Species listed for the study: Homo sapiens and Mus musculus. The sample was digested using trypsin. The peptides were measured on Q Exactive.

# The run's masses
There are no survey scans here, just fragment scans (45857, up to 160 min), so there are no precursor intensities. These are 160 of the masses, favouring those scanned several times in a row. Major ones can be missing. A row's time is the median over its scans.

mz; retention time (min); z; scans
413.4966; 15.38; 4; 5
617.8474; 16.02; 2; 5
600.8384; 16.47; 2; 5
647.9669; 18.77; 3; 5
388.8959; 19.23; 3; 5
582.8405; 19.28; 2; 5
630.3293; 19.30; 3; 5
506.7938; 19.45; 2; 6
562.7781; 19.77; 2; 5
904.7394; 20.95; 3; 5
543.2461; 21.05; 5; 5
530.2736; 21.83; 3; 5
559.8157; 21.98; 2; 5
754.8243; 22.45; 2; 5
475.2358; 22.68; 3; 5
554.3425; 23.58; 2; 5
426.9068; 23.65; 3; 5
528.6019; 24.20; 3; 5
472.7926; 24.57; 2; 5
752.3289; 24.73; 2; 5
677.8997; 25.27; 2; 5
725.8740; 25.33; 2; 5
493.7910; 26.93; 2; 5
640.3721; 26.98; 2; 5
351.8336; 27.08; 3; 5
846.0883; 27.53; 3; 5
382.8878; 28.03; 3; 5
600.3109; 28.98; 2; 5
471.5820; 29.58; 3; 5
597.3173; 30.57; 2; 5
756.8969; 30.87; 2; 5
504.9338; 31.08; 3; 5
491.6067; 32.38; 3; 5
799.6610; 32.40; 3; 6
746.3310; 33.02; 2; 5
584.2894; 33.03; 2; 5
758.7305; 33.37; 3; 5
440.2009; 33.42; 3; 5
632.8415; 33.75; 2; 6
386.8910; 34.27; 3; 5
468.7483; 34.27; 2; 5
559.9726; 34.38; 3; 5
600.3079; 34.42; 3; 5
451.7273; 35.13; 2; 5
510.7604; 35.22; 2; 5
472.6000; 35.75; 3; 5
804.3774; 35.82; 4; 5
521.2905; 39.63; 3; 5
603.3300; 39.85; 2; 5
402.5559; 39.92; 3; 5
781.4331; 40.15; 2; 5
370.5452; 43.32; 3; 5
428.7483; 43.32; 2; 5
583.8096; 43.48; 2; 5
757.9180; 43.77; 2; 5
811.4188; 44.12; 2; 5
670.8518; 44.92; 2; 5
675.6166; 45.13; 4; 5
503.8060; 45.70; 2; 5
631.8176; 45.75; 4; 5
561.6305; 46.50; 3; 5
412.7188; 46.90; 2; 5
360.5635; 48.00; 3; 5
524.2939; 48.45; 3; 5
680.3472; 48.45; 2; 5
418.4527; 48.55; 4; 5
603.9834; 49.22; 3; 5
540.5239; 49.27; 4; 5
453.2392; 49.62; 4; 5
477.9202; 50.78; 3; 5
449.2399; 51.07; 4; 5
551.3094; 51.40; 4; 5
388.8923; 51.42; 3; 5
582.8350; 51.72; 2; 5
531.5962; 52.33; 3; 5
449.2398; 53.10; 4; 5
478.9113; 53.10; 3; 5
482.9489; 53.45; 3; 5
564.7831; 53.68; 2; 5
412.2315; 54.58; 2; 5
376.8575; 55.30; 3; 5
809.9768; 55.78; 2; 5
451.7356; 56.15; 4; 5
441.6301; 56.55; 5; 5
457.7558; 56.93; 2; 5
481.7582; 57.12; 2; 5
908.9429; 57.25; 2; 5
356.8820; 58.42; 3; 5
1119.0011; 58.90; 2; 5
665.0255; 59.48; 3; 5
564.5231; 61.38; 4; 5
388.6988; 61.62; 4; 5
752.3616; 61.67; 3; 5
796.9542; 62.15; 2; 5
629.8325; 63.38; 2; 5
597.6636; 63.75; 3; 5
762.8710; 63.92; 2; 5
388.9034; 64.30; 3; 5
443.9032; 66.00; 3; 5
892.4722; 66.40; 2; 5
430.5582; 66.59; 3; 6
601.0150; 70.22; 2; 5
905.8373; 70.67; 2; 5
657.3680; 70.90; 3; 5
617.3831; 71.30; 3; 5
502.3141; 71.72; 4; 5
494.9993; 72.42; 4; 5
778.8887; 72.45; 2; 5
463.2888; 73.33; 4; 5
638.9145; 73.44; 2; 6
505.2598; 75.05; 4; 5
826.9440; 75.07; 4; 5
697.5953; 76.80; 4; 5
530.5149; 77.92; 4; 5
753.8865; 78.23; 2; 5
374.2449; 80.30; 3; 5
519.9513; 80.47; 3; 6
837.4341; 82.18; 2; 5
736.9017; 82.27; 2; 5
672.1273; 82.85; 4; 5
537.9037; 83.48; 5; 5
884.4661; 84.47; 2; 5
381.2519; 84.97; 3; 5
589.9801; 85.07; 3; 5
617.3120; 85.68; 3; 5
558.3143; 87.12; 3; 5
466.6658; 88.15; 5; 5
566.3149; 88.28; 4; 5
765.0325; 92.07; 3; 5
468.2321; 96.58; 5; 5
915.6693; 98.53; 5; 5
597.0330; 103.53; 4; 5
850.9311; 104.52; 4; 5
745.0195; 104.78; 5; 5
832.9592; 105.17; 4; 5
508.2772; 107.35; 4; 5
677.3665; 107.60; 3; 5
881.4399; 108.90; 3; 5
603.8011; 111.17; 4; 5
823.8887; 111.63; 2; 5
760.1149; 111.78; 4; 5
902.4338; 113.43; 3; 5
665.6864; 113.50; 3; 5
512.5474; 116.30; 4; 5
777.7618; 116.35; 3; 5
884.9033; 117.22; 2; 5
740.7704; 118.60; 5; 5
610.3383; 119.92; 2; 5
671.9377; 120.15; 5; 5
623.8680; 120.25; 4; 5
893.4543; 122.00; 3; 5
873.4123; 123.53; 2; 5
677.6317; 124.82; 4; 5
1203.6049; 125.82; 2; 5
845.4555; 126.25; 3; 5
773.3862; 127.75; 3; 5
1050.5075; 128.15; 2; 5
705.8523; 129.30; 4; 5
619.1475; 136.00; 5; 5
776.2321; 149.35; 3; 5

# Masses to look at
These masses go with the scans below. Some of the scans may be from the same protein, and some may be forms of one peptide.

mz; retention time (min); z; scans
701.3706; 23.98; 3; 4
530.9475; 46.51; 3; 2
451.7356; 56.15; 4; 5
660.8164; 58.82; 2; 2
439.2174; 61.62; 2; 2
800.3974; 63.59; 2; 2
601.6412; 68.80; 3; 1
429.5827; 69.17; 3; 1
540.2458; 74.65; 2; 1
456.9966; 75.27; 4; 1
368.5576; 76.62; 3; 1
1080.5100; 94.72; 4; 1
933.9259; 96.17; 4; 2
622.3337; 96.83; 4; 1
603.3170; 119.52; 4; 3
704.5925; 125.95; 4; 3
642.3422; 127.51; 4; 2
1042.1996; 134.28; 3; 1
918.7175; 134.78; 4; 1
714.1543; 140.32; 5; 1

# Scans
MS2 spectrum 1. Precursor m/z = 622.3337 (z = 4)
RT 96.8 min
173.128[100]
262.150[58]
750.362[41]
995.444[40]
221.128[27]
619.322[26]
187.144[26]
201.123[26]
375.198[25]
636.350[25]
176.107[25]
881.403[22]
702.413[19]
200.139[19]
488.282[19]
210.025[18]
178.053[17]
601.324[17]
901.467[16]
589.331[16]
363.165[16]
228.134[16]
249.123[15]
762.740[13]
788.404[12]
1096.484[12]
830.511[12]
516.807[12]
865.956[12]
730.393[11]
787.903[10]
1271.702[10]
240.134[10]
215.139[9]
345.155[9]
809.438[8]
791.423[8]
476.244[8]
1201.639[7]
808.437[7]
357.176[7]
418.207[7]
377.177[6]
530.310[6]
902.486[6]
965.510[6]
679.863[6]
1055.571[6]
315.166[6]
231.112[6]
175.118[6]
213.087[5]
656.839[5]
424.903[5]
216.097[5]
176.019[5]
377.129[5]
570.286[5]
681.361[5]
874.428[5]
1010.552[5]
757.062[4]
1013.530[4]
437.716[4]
Match: SLNLEKAGVDTSPDTQKILVDSR (confidence 0.99)
From: Thioredoxin reductase 2, mitochondrial (TXNRD2, Q9NNW7)
Marked peaks: a2 = 173.128, y1 = 175.118, internal-KA = 200.139, b2 = 201.123, internal-PD = 213.087, internal-LN = 228.134, y2 = 262.150, b3 = 315.166, internal-NLE = 357.176, y3 = 377.177, y4 = 476.244, y9 2+ = 530.310, internal-PDTQK = 570.286, y5 = 589.331, y11 2+ = 636.350, b13 2+ = 656.839, y12 2+ = 679.863, y6 = 702.413, y13 2+ = 730.393, y21 3+ = 762.740, y14 2+ = 787.903, y14 2+ M+1 = 788.404, y7 = 830.511, y16 2+ = 865.956, y17 2+ = 901.467, y18 2+ = 965.510, b20 2+ = 1055.571, y11 = 1271.702
Apparently also in the isolation window: FTNMMMIGGNK, 2+, precursor 622.29. Ions: b2 = 249.123, b3 = 363.165, y4 = 375.198, y5 = 488.282, y6 = 619.322, y7 = 750.362, y8 = 881.403, y9 = 995.444

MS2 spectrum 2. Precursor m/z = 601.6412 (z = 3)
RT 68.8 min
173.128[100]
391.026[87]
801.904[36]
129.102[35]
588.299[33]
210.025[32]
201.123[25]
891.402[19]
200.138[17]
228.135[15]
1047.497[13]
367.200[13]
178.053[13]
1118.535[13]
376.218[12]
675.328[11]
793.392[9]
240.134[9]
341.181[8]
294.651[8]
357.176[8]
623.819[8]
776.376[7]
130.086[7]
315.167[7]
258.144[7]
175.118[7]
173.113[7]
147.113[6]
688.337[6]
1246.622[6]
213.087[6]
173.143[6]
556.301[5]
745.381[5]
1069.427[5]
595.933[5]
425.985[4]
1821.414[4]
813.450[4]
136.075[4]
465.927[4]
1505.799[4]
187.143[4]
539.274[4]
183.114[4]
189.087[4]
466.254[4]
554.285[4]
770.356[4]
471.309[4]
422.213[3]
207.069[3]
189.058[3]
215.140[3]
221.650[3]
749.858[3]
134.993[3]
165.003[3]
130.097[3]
Compared with scan 1, the neutral mass is about 683.40 Da lighter. Recurring here: scan 1's b2 and b3. Moved by the same mass, divided by the ion's charge: scan 1's y11 to 588.299 (y5 here), y11 2+ to 294.651 (y5 2+ here), y18 2+ to 623.819 (y12 2+ here).
Match: SLNLEKAGVDTSPDTQK (confidence 0.99)
From: Thioredoxin reductase 2, mitochondrial (TXNRD2, Q9NNW7)
Marked peaks: y1-H2O = 129.102, y1-NH3 = 130.086, y1 = 147.113, a2 = 173.128, b2-H2O = 183.114, internal-TS = 189.087, internal-KA = 200.138, b2 = 201.123, internal-PD = 213.087, internal-LN = 228.135, y2-NH3 = 258.144, y5 2+ = 294.651, b3 = 315.167, internal-NLE = 357.176, y3 = 376.218, b5-H2O = 539.274, y5 = 588.299, y12 2+ = 623.819, y6 = 675.328, y13 2+ = 688.337, y7 = 776.376, y15-NH3 2+ = 793.392, y15 2+ = 801.904, b8 = 813.450, y8 = 891.402, y10 = 1047.497, y11 = 1118.535, y12 = 1246.622

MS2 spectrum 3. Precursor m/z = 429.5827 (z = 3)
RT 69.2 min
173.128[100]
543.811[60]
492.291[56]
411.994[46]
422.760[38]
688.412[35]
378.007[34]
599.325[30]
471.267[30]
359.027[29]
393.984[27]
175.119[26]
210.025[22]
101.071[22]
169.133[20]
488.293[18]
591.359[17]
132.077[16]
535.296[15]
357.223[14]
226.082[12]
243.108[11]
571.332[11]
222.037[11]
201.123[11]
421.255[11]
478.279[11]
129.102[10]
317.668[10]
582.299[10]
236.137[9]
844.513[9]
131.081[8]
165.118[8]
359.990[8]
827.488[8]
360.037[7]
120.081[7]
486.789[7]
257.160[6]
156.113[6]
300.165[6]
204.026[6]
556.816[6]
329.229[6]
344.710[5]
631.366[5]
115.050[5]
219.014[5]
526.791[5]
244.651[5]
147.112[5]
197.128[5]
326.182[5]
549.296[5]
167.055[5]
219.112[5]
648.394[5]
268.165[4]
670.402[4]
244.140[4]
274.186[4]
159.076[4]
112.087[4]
Match: RSINQPVAFVR (confidence 0.99)
From: SRA stem-loop-interacting RNA-binding protein, mitochondrial (SLIRP, Q9GZT3)
Marked peaks: immonium Q = 101.071, immonium R-NH3 = 112.087, immonium F = 120.081, y1 = 175.119, b4 2+ = 236.137, b2 = 244.140, y2-NH3 = 257.160, internal-PVA = 268.165, y2 = 274.186, b5 2+ = 300.165, a3 = 329.229, y6 2+ = 344.710, b3 = 357.223, y3 = 421.255, b4 = 471.267, y4 = 492.291, b10 2+ = 556.816, a5 = 571.332, b5-NH3 = 582.299, y5 = 591.359, b5 = 599.325, y6 = 688.412

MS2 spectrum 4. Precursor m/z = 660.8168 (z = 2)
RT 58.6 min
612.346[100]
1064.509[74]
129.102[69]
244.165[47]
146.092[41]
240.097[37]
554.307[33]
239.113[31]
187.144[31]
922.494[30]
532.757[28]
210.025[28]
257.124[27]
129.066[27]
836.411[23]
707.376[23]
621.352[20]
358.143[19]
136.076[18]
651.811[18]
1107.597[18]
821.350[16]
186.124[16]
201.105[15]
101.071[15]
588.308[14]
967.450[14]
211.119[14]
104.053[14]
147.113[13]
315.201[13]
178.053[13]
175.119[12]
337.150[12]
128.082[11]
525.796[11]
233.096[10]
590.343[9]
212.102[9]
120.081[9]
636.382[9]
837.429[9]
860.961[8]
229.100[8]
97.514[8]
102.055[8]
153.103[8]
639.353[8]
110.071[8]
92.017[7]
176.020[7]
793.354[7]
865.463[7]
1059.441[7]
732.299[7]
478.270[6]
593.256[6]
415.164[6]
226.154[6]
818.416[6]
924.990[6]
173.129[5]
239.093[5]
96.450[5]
Match: QQPMEGATYAPK (confidence 0.99)
From: Methionyl-tRNA formyltransferase, mitochondrial (MTFMT, Q96DP5)
Marked peaks: a1 = 101.071, immonium E = 102.055, immonium M = 104.053, y1-H2O = 129.102, immonium Y = 136.076, y1 = 147.113, y2-H2O = 226.154, b2-H2O = 239.113, b2-NH3 = 240.097, y2 = 244.165, b2 = 257.124, y3 = 315.201, b3-NH3 = 337.150, internal-PME = 358.143, internal-PMEG = 415.164, y4 = 478.270, y10 2+ = 532.757, precursor-H2O 2+ = 651.811, y7 = 707.376, y8-H2O = 818.416, y8 = 836.411, y9 = 967.450, b10-H2O = 1059.441, y10 = 1064.509

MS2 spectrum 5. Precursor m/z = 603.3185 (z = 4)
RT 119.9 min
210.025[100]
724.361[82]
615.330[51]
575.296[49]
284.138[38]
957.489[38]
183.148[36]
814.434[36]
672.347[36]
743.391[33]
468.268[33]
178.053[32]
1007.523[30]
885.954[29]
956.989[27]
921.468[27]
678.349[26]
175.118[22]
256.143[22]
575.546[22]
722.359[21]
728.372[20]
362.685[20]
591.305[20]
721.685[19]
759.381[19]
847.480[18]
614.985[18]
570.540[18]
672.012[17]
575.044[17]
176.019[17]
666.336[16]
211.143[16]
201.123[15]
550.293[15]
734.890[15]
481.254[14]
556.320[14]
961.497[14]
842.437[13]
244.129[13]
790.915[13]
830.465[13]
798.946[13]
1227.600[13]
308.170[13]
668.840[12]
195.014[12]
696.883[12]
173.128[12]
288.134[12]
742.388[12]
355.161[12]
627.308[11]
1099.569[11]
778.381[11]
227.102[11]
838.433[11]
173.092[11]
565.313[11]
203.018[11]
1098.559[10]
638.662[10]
Match: IPWTAASSQLKEHFAQFGHVR (confidence 0.99)
From: SRA stem-loop-interacting RNA-binding protein, mitochondrial (SLIRP, Q9GZT3)
Marked peaks: y1 = 175.118, a2 = 183.148, b2 = 211.143, internal-TAA = 244.129, y5 2+ = 308.170, y4 = 468.268, y8 2+ = 481.254, y20 4+ = 575.044, y5 = 615.330, y18 3+ = 672.012, y18 3+ M+1 = 672.347, y11 2+ = 678.349, y12 2+ = 734.890, y6 = 743.391, y7 = 814.434, y14 2+ = 842.437, y15 2+ = 885.954, y16 2+ = 921.468, y17 2+ = 956.989, y17 2+ M+1 = 957.489, y8 = 961.497, y18 2+ = 1007.523, y9 = 1098.559, y9 M+1 = 1099.569, y10 = 1227.600

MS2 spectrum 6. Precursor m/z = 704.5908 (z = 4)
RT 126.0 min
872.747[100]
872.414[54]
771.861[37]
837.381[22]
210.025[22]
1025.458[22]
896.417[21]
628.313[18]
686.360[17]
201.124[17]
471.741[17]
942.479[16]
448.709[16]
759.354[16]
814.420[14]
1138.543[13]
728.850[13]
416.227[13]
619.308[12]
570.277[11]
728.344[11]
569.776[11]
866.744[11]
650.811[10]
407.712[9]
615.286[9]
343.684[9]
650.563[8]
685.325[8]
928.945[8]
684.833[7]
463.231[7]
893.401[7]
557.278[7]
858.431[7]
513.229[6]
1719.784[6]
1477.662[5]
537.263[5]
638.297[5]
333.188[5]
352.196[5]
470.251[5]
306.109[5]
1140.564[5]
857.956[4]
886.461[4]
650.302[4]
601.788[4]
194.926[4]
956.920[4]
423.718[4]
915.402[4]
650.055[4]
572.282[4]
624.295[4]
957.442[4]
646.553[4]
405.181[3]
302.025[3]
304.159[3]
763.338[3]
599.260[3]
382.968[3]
Match: SIPLRGFDQQMSSMVIEHMASHGTR (confidence 0.99)
From: Thioredoxin reductase 2, mitochondrial (TXNRD2, Q9NNW7)
Marked peaks: b2 = 201.124, internal-MSS = 306.109, y3 = 333.188, internal-SSMV = 405.181, y8 2+ = 448.709, y4 = 470.251, y9 2+ = 513.229, y5 = 557.278, y10 2+ = 569.776, y10 2+ M+1 = 570.277, y11 2+ = 619.308, y6 = 628.313, y12 2+ = 684.833, internal-PLRGFD = 686.360, y13 2+ = 728.344, y13 2+ M+1 = 728.850, y7 = 759.354, y14 2+ = 771.861, y15 2+ = 837.381, y23 3+ = 872.414, y23 3+ M+1 = 872.747, y8 = 896.417, y17-NH3 2+ = 956.920, y9 = 1025.458, y10 = 1138.543

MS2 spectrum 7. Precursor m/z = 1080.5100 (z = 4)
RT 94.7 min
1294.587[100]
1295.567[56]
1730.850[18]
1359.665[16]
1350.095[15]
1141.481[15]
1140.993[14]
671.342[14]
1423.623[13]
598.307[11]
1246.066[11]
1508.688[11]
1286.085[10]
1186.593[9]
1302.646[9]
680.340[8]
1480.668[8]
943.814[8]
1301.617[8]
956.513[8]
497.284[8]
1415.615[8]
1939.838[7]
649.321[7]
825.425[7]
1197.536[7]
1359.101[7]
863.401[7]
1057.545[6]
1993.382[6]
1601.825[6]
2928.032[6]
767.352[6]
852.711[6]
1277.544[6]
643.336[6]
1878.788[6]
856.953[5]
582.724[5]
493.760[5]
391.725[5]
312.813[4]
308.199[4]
Match: LAGSTRELQTSSAGLEEPPLPEDHQEEDDNLQRQQQGQS with an M+1 precursor (confidence 0.90)
From: Evolutionarily conserved signaling intermediate in Toll pathway, mitochondrial (ECSIT, Q9BQ95)
Marked peaks: internal-PPL = 308.199, internal-PPLPED = 649.321, b14-H2O 2+ = 671.342, b14 2+ = 680.340, y22 3+ = 863.401, b9 = 956.513, b10 = 1057.545, y19 2+ = 1140.993, y10 = 1186.593, y20 2+ = 1197.536, y21 2+ = 1246.066, y22-NH3 2+ = 1286.085, y22 2+ = 1294.587, y11 = 1301.617, b13 = 1302.646, y23-H2O 2+ = 1350.095, y23 2+ = 1359.101, b14 = 1359.665, y24 2+ = 1423.623, y26 2+ = 1508.688, b16 = 1601.825, b17 = 1730.850, y16 = 1939.838

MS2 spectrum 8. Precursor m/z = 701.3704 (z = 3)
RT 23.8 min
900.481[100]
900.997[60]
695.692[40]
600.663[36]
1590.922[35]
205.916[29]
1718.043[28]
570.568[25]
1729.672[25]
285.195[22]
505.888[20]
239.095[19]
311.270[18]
Match: AETKPTEDLRSWEKKQR (confidence 0.35)
From: Protein naked cuticle homolog 1 (NKD1, Q969G9), if the peptide is right
Marked peaks: precursor-NH3 3+ = 695.692, b15 2+ = 900.481, y14 2+ = 900.997

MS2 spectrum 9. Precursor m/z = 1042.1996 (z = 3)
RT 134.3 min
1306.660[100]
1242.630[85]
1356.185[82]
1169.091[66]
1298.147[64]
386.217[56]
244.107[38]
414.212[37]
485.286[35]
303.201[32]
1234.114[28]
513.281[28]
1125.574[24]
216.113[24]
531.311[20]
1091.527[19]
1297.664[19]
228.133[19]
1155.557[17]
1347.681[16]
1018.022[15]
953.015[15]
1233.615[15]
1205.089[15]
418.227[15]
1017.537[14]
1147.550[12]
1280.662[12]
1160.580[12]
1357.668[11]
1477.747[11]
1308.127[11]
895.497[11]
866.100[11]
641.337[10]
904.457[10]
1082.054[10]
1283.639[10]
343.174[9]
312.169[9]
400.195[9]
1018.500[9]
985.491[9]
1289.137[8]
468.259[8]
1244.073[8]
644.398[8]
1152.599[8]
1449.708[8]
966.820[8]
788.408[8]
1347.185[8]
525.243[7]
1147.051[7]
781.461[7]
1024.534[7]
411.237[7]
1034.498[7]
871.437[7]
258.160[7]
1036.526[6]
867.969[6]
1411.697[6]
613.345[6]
Match: GLGWVQFSSEEGLRNALQQENHIIDGVK (confidence 0.99)
From: SRA stem-loop-interacting RNA-binding protein, mitochondrial (SLIRP, Q9GZT3)
Marked peaks: internal-GW-CO = 216.113, b3 = 228.133, internal-GW = 244.107, y3 = 303.201, internal-GWV = 343.174, a4 = 386.217, b4 = 414.212, y4 = 418.227, a5 = 485.286, b5 = 513.281, y5 = 531.311, a6 = 613.345, b6 = 641.337, y6 = 644.398, y7 = 781.461, b7 = 788.408, y15 2+ = 867.969, y8 = 895.497, y17 2+ = 953.015, y26 3+ = 985.491, y18 2+ = 1017.537, y9 = 1024.534, precursor-NH3 3+ = 1036.526, y19 2+ = 1082.054, b10 = 1091.527, y20 2+ = 1125.574, y10 = 1152.599, y21-NH3 2+ = 1160.580, y21 2+ = 1169.091, y22-H2O 2+ = 1233.615, y22-NH3 2+ = 1234.114, y22 2+ = 1242.630, y11 = 1280.662, b23-NH3 2+ = 1289.137, y23-NH3 2+ = 1298.147, y23 2+ = 1306.660, y24-H2O 2+ = 1347.185, y24-NH3 2+ = 1347.681, y24 2+ = 1356.185, b25 2+ = 1411.697, y26 2+ = 1477.747

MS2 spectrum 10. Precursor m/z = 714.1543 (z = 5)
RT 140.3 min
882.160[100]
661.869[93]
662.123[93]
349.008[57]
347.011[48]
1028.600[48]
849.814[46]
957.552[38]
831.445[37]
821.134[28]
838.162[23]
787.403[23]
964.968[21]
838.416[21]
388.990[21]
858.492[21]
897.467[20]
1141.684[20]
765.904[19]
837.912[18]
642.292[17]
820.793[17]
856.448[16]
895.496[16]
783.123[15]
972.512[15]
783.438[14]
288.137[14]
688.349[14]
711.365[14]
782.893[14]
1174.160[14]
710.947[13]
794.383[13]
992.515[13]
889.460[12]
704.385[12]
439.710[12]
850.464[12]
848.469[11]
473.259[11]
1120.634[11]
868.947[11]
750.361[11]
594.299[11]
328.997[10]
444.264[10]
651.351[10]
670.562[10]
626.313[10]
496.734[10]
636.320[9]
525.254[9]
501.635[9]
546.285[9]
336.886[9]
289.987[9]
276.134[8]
Match: no confident match

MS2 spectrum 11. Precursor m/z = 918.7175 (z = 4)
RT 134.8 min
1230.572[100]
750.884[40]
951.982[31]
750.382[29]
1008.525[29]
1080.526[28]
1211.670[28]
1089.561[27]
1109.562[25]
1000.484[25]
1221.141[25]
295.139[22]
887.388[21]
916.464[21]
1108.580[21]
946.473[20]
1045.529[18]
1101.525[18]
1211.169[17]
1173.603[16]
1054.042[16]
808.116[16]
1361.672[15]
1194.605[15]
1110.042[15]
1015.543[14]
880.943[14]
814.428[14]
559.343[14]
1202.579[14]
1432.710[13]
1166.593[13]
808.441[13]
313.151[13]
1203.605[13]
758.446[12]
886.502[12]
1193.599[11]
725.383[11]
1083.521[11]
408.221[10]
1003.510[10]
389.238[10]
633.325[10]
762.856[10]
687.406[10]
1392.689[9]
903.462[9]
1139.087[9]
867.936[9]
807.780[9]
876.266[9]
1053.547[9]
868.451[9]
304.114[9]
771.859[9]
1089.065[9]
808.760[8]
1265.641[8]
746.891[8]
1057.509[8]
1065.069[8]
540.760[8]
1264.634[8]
Match: VWSRNEDITEPQSILAAAEKAGMSAEQAQGLLEK with an M+1 precursor (confidence 0.99)
From: Glutathione S-transferase kappa 1 (GSTK1, Q9Y2Q3)
Marked peaks: internal-PQS-H2O = 295.139, internal-PQS = 313.151, y3 = 389.238, y5 = 559.343, y6 = 687.406, y7 = 758.446, b13-H2O 2+ = 762.856, b13 2+ = 771.859, y24 3+ = 814.428, y17 2+ = 880.943, y8 = 886.502, b7 = 887.388, y18 2+ = 916.464, y19 2+ = 951.982, b8 = 1000.484, y20 2+ = 1008.525, y9 = 1015.543, y21 2+ = 1065.069, b9-H2O = 1083.521, b9 = 1101.525, y22 2+ = 1108.580, y11 = 1173.603, a10 = 1202.579, y24 2+ = 1221.141, b10 = 1230.572, y13 = 1361.672, y14 = 1432.710

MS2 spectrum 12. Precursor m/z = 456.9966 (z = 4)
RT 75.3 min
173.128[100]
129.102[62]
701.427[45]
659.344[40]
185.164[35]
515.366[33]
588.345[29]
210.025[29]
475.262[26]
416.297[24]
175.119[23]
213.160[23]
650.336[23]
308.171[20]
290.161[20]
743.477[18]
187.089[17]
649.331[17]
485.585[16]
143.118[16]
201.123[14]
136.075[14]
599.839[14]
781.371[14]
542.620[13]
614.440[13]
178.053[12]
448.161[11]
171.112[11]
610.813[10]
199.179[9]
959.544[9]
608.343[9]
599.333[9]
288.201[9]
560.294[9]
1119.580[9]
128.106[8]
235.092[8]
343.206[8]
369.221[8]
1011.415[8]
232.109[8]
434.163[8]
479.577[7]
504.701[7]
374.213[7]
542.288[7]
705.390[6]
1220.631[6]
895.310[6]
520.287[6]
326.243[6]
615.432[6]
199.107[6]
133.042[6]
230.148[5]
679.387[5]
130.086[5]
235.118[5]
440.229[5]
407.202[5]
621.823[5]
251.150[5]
Match: TVGIHPTC(+57.02)SEEVVKLR (confidence 0.99)
From: Thioredoxin reductase 2, mitochondrial (TXNRD2, Q9NNW7)
Marked peaks: immonium C(cam) = 133.042, a2 = 173.128, y1 = 175.119, b2 = 201.123, a3 = 230.148, y2 = 288.201, internal-GIH = 308.171, y3 = 416.297, y12 3+ = 485.585, y4 = 515.366, y14 3+ = 542.288, y9 2+ = 560.294, y10 2+ = 610.813, y5 = 614.440, y11-H2O 2+ = 650.336, y11 2+ = 659.344, y6 = 743.477, y8 = 959.544, y9 = 1119.580, y10 = 1220.631

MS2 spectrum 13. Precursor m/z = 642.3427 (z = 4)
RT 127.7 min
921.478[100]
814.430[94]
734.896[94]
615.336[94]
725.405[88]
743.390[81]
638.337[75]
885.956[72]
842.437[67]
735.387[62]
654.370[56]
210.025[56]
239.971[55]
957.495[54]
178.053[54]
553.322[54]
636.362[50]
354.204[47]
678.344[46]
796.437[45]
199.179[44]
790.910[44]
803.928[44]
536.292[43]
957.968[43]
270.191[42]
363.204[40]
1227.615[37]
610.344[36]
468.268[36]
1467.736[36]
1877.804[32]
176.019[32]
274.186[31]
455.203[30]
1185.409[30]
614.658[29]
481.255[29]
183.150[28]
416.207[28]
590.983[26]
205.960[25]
Against scan 5, this peptide measures about 156.10 Da heavier. Shared peaks include scan 5's y6, y7, y8 2+, y10, y11 2+, y14 2+, y15 2+ and y16 2+.
Match: RIPWTAASSQLKEHFAQFGHVR (confidence 0.99)
From: SRA stem-loop-interacting RNA-binding protein, mitochondrial (SLIRP, Q9GZT3)
Marked peaks: b2 = 270.191, y2 = 274.186, b6-H2O 2+ = 354.204, b6 2+ = 363.204, y4 = 468.268, y8 2+ = 481.255, b4-NH3 = 536.292, b4 = 553.322, y15 3+ = 590.983, y16 3+ = 614.658, y5 = 615.336, b5-H2O = 636.362, y17 3+ = 638.337, b5 = 654.370, y11 2+ = 678.344, b6 = 725.405, b13 2+ = 734.896, y6 = 743.390, b7 = 796.437, y7 = 814.430, y14 2+ = 842.437, y15 2+ = 885.956, y16 2+ = 921.478, y10 = 1227.615

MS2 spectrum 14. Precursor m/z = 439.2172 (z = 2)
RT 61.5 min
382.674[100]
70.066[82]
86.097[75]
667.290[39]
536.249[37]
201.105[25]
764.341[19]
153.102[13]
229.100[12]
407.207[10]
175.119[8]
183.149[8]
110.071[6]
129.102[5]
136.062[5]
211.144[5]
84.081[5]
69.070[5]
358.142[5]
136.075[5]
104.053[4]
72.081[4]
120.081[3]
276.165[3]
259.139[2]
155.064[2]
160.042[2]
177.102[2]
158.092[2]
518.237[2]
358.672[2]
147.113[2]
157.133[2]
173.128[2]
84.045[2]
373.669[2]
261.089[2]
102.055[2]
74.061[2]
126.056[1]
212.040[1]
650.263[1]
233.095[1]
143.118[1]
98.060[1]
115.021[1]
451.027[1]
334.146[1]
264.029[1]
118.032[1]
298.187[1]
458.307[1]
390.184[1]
Match: IPMEMTR (confidence 0.99)
From: Large ribosomal subunit protein uL23m (MRPL23, Q16540)
Marked peaks: immonium P = 70.066, immonium T = 74.061, immonium E-H2O = 84.045, immonium L/I = 86.097, immonium E = 102.055, immonium M = 104.053, y1-NH3 = 158.092, y1 = 175.119, a2 = 183.149, internal-PM-CO = 201.105, b2 = 211.144, internal-PM = 229.100, internal-MT = 233.095, y2-NH3 = 259.139, internal-ME = 261.089, y2 = 276.165, y5 2+ = 334.146, internal-PME = 358.142, y6-H2O 2+ = 373.669, y6 2+ = 382.674, y3-NH3 = 390.184, y3 = 407.207, y4-H2O = 518.237, y4 = 536.249, y5-NH3 = 650.263, y5 = 667.290, y6 = 764.341

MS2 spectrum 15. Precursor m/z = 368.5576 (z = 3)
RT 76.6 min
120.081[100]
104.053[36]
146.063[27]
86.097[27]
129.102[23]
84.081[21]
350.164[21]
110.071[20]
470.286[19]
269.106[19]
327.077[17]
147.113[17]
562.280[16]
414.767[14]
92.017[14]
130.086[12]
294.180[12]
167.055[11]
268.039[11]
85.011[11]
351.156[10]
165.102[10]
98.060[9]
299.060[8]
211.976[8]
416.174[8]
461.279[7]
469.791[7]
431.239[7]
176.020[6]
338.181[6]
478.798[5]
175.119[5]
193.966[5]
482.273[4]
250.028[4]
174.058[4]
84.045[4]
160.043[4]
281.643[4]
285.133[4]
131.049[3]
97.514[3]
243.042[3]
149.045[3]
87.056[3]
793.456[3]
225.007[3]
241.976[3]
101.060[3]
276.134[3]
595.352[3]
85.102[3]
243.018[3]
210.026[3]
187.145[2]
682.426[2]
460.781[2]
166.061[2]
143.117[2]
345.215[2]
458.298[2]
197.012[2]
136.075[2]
Match: FQTLRLPTK (confidence 0.99)
From: Methionyl-tRNA formyltransferase, mitochondrial (MTFMT, Q96DP5)
Marked peaks: immonium Q-NH3 = 84.045, immonium K-NH3 = 84.081, immonium L/I = 86.097, immonium F = 120.081, y1-H2O = 129.102, y1-NH3 = 130.086, y1 = 147.113, b2 = 276.134, y3 = 345.215, y7 2+ = 414.767, y4 = 458.298, y8-H2O 2+ = 469.791, y8-NH3 2+ = 470.286, y8 2+ = 478.798

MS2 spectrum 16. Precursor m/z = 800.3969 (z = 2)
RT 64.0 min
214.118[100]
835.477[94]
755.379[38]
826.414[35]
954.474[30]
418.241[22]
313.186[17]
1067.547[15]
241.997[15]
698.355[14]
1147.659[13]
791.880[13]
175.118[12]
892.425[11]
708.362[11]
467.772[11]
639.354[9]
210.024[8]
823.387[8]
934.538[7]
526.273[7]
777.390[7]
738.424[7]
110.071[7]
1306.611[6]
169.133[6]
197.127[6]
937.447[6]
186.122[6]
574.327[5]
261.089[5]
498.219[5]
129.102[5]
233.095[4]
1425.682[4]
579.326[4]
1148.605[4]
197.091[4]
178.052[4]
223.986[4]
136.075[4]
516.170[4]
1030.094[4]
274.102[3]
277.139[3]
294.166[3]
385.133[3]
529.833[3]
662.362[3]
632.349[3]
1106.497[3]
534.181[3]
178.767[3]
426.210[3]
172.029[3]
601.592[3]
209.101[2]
Match: HRLSPADDELYQR (confidence 0.90)
From: NADH dehydrogenase [ubiquinone] 1 alpha subcomplex assembly factor 3 (NDUFAF3, Q9BU61)
Marked peaks: immonium H = 110.071, immonium Y = 136.075, y1 = 175.118, b2-NH3 = 277.139, b2 = 294.166, y4 = 579.326, b6 = 662.362, y5 = 708.362, b7 = 777.390, precursor-NH3 2+ = 791.880, y6 = 823.387, b8 = 892.425, y9 = 1106.497, y11 = 1306.611, b12 = 1425.682

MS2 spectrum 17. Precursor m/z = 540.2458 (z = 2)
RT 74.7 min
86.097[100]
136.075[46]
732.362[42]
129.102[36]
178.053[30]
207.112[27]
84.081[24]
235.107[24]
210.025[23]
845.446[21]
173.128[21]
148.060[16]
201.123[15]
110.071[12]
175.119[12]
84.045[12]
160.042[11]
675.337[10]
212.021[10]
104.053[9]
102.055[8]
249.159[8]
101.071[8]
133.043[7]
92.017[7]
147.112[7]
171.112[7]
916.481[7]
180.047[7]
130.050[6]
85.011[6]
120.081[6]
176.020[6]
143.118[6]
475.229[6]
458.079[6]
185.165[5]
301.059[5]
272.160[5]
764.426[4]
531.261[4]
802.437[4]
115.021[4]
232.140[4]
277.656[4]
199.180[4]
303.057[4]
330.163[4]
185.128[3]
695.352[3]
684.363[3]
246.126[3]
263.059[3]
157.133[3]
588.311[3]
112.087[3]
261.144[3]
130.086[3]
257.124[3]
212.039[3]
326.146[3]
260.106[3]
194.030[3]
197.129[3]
Match: TVAMQQC(+57.02)IE (confidence 0.99)
From: Methionyl-tRNA formyltransferase, mitochondrial (MTFMT, Q96DP5)
Marked peaks: immonium E-H2O = 84.045, immonium L/I = 86.097, immonium Q = 101.071, immonium E = 102.055, immonium M = 104.053, y1-H2O = 130.050, immonium C(cam) = 133.043, y1 = 148.060, a2 = 173.128, b2 = 201.123, y2 = 261.144, b3 = 272.160, b5 = 531.261
Apparently also in the isolation window: YAIGSLNEGR, 2+, precursor 540.28. Ions: y1 = 175.119, y2 = 232.140, b2 = 235.107, y4 = 475.229, y5 = 588.311, y6 = 675.337, y7 = 732.362, y8 = 845.446, y9 = 916.481

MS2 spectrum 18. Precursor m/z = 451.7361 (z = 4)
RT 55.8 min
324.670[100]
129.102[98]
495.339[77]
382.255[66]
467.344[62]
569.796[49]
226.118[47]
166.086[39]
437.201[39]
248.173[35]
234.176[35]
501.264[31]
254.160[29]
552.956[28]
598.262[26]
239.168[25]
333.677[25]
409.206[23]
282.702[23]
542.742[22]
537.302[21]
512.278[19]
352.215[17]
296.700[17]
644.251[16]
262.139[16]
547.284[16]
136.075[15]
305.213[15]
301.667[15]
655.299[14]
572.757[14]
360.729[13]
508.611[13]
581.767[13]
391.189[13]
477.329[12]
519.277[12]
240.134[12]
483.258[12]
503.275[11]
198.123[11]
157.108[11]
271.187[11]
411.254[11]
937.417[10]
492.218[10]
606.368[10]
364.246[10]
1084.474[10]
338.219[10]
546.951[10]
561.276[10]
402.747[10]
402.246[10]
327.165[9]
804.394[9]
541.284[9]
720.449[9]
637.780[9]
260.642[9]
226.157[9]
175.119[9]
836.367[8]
Match: RPKLPQTSDDEKKDF (confidence 0.99)
From: SRA stem-loop-interacting RNA-binding protein, mitochondrial (SLIRP, Q9GZT3)
Marked peaks: y1 = 166.086, internal-PQ-CO = 198.123, internal-PQ = 226.118, internal-PK = 226.157, b4-H2O 2+ = 239.168, b4 2+ = 248.173, b2 = 254.160, y4-NH3 2+ = 260.642, b5 2+ = 296.700, y5-H2O 2+ = 324.670, internal-PQT = 327.165, y5 2+ = 333.677, b6-NH3 2+ = 352.215, b6 2+ = 360.729, b3-H2O = 364.246, b3 = 382.255, y6 2+ = 391.189, b7-H2O 2+ = 402.246, b7-H2O 2+ M+1 = 402.747, y3 = 409.206, b7 2+ = 411.254, y11 3+ = 437.201, a4 = 467.344, b4-H2O = 477.329, y8 2+ = 492.218, b4 = 495.339, internal-DEKK = 501.264, b9-H2O 2+ = 503.275, b13 3+ = 508.611, b9 2+ = 512.278, y4 = 537.302, y9 2+ = 542.742, b14 3+ = 546.951, b14 3+ M+1 = 547.284, b10-NH3 2+ = 561.276, b10 2+ = 569.796, y10-NH3 2+ = 598.262, internal-PQTSDD = 644.251, y11 2+ = 655.299, b6 = 720.449, y9 = 1084.474

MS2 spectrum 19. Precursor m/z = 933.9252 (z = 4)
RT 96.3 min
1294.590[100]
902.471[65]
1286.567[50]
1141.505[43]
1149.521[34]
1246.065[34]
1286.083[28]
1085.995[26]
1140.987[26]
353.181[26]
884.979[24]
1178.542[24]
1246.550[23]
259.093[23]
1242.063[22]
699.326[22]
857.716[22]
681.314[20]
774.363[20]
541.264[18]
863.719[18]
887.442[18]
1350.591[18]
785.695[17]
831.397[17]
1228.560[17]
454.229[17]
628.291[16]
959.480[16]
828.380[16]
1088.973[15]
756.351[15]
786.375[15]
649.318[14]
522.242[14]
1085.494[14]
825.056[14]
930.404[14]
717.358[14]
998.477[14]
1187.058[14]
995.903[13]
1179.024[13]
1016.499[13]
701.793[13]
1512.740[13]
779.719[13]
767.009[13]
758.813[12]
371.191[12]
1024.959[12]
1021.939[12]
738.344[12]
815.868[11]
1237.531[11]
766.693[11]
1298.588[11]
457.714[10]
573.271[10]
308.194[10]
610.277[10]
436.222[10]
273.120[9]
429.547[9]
Match: ELQTSSAGLEEPPLPEDHQEEDDNLQRQQQGQS (confidence 0.90)
From: Evolutionarily conserved signaling intermediate in Toll pathway, mitochondrial (ECSIT, Q9BQ95)
Marked peaks: y3-H2O = 273.120, internal-PPL = 308.194, b3-H2O = 353.181, b3 = 371.191, b4-H2O = 454.229, b5-H2O = 541.264, b6-H2O = 628.291, internal-PPLPED = 649.318, b7-H2O = 699.326, b8-H2O = 756.351, b8 = 774.363, y7 = 831.397, b9 = 887.442, y8 = 959.480, b10-H2O = 998.477, b10 = 1016.499, b20-H2O 2+ = 1085.494, b20-NH3 2+ = 1085.995, y19 2+ = 1140.987, y21-NH3 2+ = 1237.531, y21 2+ = 1246.065, y22-NH3 2+ = 1286.083, y22 2+ = 1294.590, y23-NH3 2+ = 1350.591

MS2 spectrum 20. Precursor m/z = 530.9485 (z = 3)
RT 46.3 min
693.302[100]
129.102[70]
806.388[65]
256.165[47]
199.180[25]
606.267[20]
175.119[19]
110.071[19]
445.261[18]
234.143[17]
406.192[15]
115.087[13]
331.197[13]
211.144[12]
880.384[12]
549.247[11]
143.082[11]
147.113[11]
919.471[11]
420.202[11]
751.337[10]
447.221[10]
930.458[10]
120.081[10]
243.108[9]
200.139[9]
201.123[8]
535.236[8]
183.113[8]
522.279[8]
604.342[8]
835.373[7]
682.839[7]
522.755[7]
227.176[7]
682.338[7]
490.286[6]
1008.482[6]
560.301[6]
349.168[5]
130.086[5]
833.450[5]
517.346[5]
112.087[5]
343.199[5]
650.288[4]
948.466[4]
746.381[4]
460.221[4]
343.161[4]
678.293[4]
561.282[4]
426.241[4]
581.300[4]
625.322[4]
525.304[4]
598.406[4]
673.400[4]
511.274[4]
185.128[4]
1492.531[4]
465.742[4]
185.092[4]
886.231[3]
Match: VKNQLKETTEAACR (confidence 0.90)
From: Glutathione S-transferase kappa 1 (GSTK1, Q9Y2Q3)
Marked peaks: immonium R-NH3 = 112.087, y1 = 175.119, b2-NH3 = 211.144, y3 = 349.168, y4 = 420.202, y5 = 549.247, y10 2+ = 561.282, y11 2+ = 625.322, y6 = 650.288, y12 2+ = 682.338, y12 2+ M+1 = 682.839, y13 2+ = 746.381, y7 = 751.337, y8 = 880.384, y9 = 1008.482

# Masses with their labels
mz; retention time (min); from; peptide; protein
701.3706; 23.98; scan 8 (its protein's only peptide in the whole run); AETKPTEDLRSWEKKQR (only a guess); NKD1, if the peptide is right (rests on one peptide)
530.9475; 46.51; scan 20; VKNQLKETTEAACR; GSTK1
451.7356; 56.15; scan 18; RPKLPQTSDDEKKDF; SLIRP
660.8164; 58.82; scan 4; QQPMEGATYAPK; MTFMT
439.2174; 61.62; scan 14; IPMEMTR; MRPL23
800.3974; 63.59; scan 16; HRLSPADDELYQR; NDUFAF3
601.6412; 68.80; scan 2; SLNLEKAGVDTSPDTQK; TXNRD2
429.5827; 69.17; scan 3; RSINQPVAFVR; SLIRP
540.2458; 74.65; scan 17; TVAMQQC(+57.02)IE; MTFMT
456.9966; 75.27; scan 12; TVGIHPTC(+57.02)SEEVVKLR; TXNRD2
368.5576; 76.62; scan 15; FQTLRLPTK; MTFMT
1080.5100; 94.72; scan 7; LAGSTRELQTSSAGLEEPPLPEDHQEEDDNLQRQQQGQS with an M+1 precursor; ECSIT
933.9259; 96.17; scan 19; ELQTSSAGLEEPPLPEDHQEEDDNLQRQQQGQS; ECSIT
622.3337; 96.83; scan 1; SLNLEKAGVDTSPDTQKILVDSR; TXNRD2
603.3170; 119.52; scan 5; IPWTAASSQLKEHFAQFGHVR; SLIRP
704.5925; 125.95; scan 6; SIPLRGFDQQMSSMVIEHMASHGTR; TXNRD2
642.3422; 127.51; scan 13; RIPWTAASSQLKEHFAQFGHVR; SLIRP
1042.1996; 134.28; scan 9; GLGWVQFSSEEGLRNALQQENHIIDGVK; SLIRP
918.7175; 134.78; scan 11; VWSRNEDITEPQSILAAAEKAGMSAEQAQGLLEK with an M+1 precursor; GSTK1
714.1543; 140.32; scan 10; unknown; -

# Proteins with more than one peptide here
- Scans 1, 2, 6 and 12: 4 peptides of Thioredoxin reductase 2, mitochondrial (TXNRD2, Q9NNW7). These scans cover residues 250-274, 324-346 and 493-508 of its 524 residues.
- Scans 3, 5, 9, 13 and 18: 5 peptides of SRA stem-loop-interacting RNA-binding protein, mitochondrial (SLIRP, Q9GZT3). These scans cover residues 14-46, 61-88 and 95-109 of its 109 residues.
- Scans 4, 15 and 17: 3 peptides of Methionyl-tRNA formyltransferase, mitochondrial (MTFMT, Q96DP5). These scans cover residues 232-243, 367-375 and 381-389 of its 389 residues.
- Scans 7 and 19: 2 peptides of Evolutionarily conserved signaling intermediate in Toll pathway, mitochondrial (ECSIT, Q9BQ95). These scans cover residues 393-431 of its 431 residues.
- Scans 11 and 20: 2 peptides of Glutathione S-transferase kappa 1 (GSTK1, Q9Y2Q3). These scans cover residues 125-158 and 164-177 of its 226 residues.